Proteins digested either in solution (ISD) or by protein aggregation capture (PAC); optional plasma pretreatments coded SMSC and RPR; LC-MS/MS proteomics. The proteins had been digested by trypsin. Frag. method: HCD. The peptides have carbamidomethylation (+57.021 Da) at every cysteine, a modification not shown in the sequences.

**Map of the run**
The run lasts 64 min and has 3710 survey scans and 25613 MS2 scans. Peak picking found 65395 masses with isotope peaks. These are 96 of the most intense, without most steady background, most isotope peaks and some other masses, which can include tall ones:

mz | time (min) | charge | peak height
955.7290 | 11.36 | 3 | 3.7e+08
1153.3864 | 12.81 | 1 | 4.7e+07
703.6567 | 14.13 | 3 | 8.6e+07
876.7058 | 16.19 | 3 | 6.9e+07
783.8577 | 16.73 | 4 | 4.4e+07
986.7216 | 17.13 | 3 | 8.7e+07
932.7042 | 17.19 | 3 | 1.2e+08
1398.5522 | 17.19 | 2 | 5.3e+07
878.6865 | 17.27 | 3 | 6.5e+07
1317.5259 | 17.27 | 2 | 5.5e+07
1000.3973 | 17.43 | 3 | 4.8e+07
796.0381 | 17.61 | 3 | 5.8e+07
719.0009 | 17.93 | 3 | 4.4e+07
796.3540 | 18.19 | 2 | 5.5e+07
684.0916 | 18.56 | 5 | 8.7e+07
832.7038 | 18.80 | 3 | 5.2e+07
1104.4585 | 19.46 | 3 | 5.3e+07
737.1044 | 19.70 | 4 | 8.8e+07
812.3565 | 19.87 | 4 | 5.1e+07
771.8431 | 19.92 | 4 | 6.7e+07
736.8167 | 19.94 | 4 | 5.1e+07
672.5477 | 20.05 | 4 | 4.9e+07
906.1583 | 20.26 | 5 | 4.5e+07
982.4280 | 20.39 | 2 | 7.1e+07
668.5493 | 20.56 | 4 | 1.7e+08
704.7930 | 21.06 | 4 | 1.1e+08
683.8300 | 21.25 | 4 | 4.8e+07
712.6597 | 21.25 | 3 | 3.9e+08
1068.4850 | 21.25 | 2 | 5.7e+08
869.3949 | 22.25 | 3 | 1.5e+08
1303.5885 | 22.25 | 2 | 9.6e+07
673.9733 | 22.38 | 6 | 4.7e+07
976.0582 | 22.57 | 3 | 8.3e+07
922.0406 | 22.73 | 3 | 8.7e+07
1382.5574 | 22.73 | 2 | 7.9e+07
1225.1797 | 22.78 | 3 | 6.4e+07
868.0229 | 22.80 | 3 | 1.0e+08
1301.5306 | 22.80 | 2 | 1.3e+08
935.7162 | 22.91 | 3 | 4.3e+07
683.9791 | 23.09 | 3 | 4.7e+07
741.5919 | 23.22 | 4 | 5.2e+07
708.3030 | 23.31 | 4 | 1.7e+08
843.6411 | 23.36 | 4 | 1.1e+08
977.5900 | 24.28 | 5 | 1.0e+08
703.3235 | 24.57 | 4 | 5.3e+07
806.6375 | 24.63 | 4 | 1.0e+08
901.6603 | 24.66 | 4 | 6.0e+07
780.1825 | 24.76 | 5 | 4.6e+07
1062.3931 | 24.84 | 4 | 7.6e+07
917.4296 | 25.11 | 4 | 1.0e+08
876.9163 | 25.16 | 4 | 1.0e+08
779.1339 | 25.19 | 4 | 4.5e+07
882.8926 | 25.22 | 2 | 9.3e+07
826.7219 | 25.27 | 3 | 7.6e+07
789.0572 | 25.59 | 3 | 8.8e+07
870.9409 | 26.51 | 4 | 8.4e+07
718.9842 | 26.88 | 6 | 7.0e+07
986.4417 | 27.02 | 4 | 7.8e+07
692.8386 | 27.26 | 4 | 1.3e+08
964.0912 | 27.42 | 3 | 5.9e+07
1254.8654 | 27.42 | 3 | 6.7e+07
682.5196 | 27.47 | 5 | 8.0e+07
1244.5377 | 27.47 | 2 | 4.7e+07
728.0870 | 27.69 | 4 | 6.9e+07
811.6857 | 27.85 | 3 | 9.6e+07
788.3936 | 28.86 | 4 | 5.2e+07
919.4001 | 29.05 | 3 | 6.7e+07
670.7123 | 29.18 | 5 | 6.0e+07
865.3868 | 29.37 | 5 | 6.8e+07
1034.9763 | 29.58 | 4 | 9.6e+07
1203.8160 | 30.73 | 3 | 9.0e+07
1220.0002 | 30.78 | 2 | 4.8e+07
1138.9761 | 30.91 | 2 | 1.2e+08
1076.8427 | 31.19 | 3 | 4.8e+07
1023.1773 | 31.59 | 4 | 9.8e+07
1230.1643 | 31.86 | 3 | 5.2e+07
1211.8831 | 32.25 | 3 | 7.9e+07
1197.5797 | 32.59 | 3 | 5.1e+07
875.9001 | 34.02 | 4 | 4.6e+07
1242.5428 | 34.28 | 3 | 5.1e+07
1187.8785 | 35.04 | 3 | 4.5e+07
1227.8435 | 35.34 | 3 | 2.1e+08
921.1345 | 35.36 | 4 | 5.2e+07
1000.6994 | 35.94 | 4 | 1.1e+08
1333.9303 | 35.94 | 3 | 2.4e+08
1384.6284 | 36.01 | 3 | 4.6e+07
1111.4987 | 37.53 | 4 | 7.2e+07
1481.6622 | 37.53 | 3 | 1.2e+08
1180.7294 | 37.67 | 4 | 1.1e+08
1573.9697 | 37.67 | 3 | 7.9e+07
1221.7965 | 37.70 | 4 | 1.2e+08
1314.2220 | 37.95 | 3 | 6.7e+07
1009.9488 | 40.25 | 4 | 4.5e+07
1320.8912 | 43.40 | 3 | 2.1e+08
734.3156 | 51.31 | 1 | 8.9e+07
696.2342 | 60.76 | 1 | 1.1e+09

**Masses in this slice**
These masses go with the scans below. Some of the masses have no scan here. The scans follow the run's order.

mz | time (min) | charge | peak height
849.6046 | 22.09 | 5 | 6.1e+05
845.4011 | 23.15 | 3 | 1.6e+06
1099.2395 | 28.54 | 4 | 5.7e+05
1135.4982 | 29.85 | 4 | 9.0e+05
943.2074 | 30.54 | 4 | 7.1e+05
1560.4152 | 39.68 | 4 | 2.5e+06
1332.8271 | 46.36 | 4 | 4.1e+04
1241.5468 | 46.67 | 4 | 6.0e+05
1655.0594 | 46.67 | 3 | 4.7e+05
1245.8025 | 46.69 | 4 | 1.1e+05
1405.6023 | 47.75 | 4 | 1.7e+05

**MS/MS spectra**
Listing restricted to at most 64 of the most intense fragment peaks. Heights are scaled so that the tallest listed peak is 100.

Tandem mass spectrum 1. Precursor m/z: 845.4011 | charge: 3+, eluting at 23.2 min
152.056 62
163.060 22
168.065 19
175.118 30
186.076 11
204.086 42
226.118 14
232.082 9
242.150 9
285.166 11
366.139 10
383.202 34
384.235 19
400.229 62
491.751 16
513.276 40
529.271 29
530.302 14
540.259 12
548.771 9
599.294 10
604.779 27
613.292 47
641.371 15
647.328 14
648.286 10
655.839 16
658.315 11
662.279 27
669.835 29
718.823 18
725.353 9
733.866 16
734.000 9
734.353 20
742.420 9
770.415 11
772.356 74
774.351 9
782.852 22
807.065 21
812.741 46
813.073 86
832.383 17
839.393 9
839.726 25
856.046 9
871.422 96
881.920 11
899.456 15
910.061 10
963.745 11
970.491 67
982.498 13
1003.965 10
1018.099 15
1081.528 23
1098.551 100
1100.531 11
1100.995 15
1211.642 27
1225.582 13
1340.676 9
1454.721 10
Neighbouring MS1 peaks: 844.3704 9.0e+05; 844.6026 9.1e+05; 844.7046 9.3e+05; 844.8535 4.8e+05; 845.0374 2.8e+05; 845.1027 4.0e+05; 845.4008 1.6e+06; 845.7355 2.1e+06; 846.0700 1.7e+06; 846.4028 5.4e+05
Fragment ions: 175.118 = y1, 400.229 = y3, 529.271 = y4, 658.315 = y5, 772.356 = y6, 871.422 = y7, 970.491 = y8, 1098.551 = y9, 1211.642 = y10, 1340.676 = y11, 1454.721 = y12, 285.166 = b2, 384.235 = b3, 513.276 = b4, 641.371 = b5, 770.415 = b6, 899.456 = b7, 662.279 = b10 2+, 718.823 = b11 2+, 782.852 = b12 2+, 832.383 = b13 2+, 881.920 = b14 2+, 383.202 = y3-NH3, 1081.528 = y9-NH3, 982.498 = b8-H3PO4, 491.751 = b8-H3PO4 2+, 548.771 = b9-H3PO4 2+, 1225.582 = b10-H3PO4, 613.292 = b10-H3PO4 2+, 669.835 = b11-H3PO4 2+, 733.866 = b12-H3PO4 2+, 742.420 = a6, 812.741 = precursor-H3PO4 3+, 839.393 = precursor-H2O 3+, 839.726 = precursor-NH3 3+, 226.118 = int. PQ, 242.150 = int. IQ, 813.073 = precursor-H3PO4 3+ isotope
Best match: RQVEKEET[+79.9663]NEIQVVNEEPQR (confidence 99%)

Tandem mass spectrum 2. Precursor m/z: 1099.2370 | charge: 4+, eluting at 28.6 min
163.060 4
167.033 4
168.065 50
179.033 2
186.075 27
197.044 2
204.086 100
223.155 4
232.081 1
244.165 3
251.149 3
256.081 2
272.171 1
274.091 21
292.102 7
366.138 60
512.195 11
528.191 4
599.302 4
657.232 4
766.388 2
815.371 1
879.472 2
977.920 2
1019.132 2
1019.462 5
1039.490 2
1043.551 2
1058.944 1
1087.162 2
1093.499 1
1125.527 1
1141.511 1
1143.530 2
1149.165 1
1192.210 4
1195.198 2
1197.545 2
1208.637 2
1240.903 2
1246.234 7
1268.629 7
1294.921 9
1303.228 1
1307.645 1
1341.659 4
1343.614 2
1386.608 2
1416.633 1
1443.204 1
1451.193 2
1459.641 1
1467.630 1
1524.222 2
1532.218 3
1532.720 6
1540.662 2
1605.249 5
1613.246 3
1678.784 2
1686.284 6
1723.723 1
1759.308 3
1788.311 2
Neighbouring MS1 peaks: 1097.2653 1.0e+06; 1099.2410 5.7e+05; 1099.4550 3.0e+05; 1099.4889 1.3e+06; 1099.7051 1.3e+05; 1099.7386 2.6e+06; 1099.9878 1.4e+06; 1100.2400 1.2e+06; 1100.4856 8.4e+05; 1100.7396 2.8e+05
Fragment ions: 244.165 = y2, 599.302 = y5, 815.371 = y7, 1125.527 = y10, 251.149 = b2, 766.388 = b6, 879.472 = b7, 1208.637 = b10, 223.155 = a2, 168.065 = HexNAc-2H2O oxonium, 186.075 = HexNAc-H2O oxonium, 204.086 = HexNAc oxonium, 274.091 = NeuAc-H2O oxonium, 292.102 = NeuAc oxonium, 366.138 = HexHexNAc oxonium, 512.195 = HexHexNAcFuc oxonium, 528.191 = Hex2HexNAc oxonium, 657.232 = HexHexNAcNeuAc oxonium, 1268.629 = Y1 2+, 1341.659 = Y1+Fuc 2+, 1443.204 = Y2+Fuc 2+, 1451.193 = Y3 2+, 1532.218 = Y4 2+, 1613.246 = Y5 2+, 1532.720 = Y4 2+ isotope
Best match: HIWSLEISNKPN[+2059.7349]VSEPEEPK as its M+1 isotope (confidence 90%)

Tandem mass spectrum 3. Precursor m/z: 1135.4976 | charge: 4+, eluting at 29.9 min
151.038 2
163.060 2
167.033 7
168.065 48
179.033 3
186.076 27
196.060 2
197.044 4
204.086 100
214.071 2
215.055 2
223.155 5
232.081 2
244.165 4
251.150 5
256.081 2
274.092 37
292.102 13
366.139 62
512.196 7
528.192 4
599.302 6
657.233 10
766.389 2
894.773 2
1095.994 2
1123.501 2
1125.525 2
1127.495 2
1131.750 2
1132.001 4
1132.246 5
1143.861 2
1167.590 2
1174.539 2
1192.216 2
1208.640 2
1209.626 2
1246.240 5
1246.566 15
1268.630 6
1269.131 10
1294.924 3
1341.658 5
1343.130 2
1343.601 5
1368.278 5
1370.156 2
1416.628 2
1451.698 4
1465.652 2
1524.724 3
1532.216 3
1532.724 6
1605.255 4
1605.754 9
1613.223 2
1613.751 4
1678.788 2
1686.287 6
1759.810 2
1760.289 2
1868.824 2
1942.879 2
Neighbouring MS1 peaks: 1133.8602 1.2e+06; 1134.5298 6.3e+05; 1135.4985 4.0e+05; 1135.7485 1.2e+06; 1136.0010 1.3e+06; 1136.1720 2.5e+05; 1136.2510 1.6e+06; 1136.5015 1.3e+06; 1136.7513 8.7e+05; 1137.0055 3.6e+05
Fragment ions: 244.165 = y2, 599.302 = y5, 251.150 = b2, 766.389 = b6, 1208.640 = b10, 223.155 = a2, 168.065 = HexNAc-2H2O oxonium, 186.076 = HexNAc-H2O oxonium, 204.086 = HexNAc oxonium, 274.092 = NeuAc-H2O oxonium, 292.102 = NeuAc oxonium, 366.139 = HexHexNAc oxonium, 512.196 = HexHexNAcFuc oxonium, 528.192 = Hex2HexNAc oxonium, 657.233 = HexHexNAcNeuAc oxonium, 894.773 = Y1+Fuc 3+, 1268.630 = Y1 2+, 1341.658 = Y1+Fuc 2+, 1532.216 = Y4 2+, 1269.131 = Y1 2+ isotope, 1532.724 = Y4 2+ isotope
Best match: HIWSLEISNKPNVSEPEEPK plus an N-glycan near 2206 Da; its composition is open (confidence 90%)

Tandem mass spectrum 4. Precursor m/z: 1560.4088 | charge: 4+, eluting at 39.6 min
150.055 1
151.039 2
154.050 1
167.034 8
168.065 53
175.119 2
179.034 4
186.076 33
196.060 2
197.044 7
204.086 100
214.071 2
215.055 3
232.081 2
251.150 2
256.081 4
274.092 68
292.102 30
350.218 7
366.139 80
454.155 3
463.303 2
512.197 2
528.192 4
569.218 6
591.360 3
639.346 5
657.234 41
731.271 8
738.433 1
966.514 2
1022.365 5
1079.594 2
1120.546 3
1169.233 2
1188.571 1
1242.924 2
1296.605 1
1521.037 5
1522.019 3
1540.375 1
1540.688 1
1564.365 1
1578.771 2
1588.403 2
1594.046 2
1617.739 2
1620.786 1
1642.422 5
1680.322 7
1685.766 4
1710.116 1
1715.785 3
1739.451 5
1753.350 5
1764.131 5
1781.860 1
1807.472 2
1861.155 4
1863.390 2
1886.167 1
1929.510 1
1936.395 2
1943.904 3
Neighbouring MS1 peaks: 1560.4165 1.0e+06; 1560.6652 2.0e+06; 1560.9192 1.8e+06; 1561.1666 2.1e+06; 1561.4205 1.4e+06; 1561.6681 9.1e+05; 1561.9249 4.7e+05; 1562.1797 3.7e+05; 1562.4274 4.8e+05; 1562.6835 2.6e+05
Fragment ions: 175.119 = y1, 639.346 = y5, 350.218 = b3, 463.303 = b4, 591.360 = b5, 738.433 = b6, 966.514 = b8, 1079.594 = b9, 168.065 = HexNAc-2H2O oxonium, 186.076 = HexNAc-H2O oxonium, 204.086 = HexNAc oxonium, 274.092 = NeuAc-H2O oxonium, 292.102 = NeuAc oxonium, 366.139 = HexHexNAc oxonium, 512.197 = HexHexNAcFuc oxonium, 528.192 = Hex2HexNAc oxonium, 657.234 = HexHexNAcNeuAc oxonium, 1120.546 = Y1 3+, 1169.233 = Y1+Fuc 3+, 1578.771 = Y0 2+, 1680.322 = Y1 2+, 1753.350 = Y1+Fuc 2+, 1781.860 = Y2 2+, 1943.904 = Y4 2+, 251.150 = int. IH
Best match: VIHLQFNNIASITDDTFCKAN[+3081.0947]DTSYIR as its M+1 isotope (confidence 90%)

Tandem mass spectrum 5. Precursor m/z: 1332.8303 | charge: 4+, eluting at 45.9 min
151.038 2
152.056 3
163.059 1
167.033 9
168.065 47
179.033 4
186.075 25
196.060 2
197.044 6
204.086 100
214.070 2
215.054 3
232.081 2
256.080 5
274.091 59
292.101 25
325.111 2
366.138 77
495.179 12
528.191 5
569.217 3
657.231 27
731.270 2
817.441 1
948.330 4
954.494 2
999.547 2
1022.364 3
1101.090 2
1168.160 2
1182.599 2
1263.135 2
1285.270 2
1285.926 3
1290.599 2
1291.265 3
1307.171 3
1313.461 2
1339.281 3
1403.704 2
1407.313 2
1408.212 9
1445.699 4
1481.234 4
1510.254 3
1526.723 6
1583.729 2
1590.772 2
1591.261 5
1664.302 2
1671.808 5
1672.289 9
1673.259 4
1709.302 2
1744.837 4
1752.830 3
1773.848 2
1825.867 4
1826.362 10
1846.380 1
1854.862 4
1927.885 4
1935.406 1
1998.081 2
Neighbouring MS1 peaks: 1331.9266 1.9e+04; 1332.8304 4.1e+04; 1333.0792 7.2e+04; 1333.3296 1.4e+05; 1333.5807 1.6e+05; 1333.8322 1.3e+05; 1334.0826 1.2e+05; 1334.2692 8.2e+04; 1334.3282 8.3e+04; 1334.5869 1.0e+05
Fragment ions: none
Best match: unidentified

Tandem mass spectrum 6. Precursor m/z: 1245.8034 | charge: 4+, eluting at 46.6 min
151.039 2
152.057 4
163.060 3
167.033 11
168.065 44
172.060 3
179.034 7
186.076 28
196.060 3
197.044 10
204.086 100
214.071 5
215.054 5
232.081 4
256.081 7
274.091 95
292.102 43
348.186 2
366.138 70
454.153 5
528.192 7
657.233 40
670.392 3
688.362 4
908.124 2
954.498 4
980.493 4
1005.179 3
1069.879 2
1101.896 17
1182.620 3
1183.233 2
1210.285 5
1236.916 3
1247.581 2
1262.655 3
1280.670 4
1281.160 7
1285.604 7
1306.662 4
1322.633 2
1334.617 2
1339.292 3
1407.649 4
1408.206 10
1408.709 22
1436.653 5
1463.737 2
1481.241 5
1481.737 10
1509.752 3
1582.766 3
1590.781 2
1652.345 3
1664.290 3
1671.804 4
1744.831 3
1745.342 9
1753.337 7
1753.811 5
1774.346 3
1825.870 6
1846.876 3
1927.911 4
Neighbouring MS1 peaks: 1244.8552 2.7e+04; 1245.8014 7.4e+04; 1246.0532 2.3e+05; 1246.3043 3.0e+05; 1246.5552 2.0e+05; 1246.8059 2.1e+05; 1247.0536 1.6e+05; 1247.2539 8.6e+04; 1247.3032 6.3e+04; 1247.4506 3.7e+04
Fragment ions: none
Best match: unidentified

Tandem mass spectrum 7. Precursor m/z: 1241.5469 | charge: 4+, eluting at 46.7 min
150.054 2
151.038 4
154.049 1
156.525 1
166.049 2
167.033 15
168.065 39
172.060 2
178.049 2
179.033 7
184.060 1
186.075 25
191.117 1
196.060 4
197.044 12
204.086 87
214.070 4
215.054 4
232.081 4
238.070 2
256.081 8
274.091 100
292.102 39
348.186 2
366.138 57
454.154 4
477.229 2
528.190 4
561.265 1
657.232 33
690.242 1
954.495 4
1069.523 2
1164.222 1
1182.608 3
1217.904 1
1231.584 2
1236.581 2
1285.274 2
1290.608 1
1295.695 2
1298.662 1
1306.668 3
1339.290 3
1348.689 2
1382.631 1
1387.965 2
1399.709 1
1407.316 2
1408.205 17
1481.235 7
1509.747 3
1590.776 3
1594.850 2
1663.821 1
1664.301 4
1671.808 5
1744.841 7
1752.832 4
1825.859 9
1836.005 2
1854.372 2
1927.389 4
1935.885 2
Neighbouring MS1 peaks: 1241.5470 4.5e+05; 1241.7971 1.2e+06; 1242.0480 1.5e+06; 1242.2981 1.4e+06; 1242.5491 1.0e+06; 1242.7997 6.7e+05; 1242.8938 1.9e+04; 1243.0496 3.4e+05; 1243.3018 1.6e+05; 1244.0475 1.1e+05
Fragment ions: 348.186 = y3, 477.229 = y4, 954.495 = y8, 1069.523 = y9, 1182.608 = y10, 1295.695 = y11, 1594.850 = y13, 1836.005 = y15, 561.265 = b5, 191.117 = a2, 168.065 = HexNAc-2H2O oxonium, 186.075 = HexNAc-H2O oxonium, 204.086 = HexNAc oxonium, 274.091 = NeuAc-H2O oxonium, 292.102 = NeuAc oxonium, 366.138 = HexHexNAc oxonium, 528.190 = Hex2HexNAc oxonium, 657.232 = HexHexNAcNeuAc oxonium, 1306.668 = Y0 2+, 1408.205 = Y1 2+, 1481.235 = Y1+Fuc 2+, 1509.747 = Y2 2+, 1590.776 = Y3 2+, 1671.808 = Y4 2+, 1752.832 = Y5 2+
Best match: AFEN[+2350.8304]VTDLQWLILDHNLLENSK (confidence 90%)

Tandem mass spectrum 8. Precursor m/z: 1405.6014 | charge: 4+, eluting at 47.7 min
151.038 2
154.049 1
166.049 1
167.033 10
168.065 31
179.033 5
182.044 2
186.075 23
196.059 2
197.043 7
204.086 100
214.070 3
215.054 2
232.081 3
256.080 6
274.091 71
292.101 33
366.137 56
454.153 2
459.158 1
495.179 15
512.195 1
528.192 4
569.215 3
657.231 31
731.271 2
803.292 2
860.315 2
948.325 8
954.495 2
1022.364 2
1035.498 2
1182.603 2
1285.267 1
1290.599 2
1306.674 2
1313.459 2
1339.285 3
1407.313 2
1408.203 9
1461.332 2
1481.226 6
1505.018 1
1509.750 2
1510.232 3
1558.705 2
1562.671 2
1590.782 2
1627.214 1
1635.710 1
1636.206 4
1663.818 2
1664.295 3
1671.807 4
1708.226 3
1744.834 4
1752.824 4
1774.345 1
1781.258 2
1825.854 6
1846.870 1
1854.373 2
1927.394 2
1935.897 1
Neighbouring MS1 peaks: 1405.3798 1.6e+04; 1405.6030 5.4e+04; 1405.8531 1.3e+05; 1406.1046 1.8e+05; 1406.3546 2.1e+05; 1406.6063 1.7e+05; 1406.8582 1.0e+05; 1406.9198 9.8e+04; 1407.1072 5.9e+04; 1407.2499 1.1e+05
Fragment ions: none
Best match: no confident match

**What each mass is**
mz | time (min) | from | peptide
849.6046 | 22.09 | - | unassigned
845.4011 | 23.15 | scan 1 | RQVEKEET[+79.9663]NEIQVVNEEPQR
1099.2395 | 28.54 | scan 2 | HIWSLEISNKPN[+2059.7349]VSEPEEPK as its M+1 isotope
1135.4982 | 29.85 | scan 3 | HIWSLEISNKPNVSEPEEPK carrying about 2206 Da of N-glycan of unsettled composition
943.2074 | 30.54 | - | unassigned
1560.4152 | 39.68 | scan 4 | VIHLQFNNIASITDDTFCKAN[+3081.0947]DTSYIR as its M+1 isotope
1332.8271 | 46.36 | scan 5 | unassigned
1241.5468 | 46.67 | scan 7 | AFEN[+2350.8304]VTDLQWLILDHNLLENSK
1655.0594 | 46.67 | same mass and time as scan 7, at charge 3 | AFEN[+2350.8304]VTDLQWLILDHNLLENSK
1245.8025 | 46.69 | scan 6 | unassigned
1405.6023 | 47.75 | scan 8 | unassigned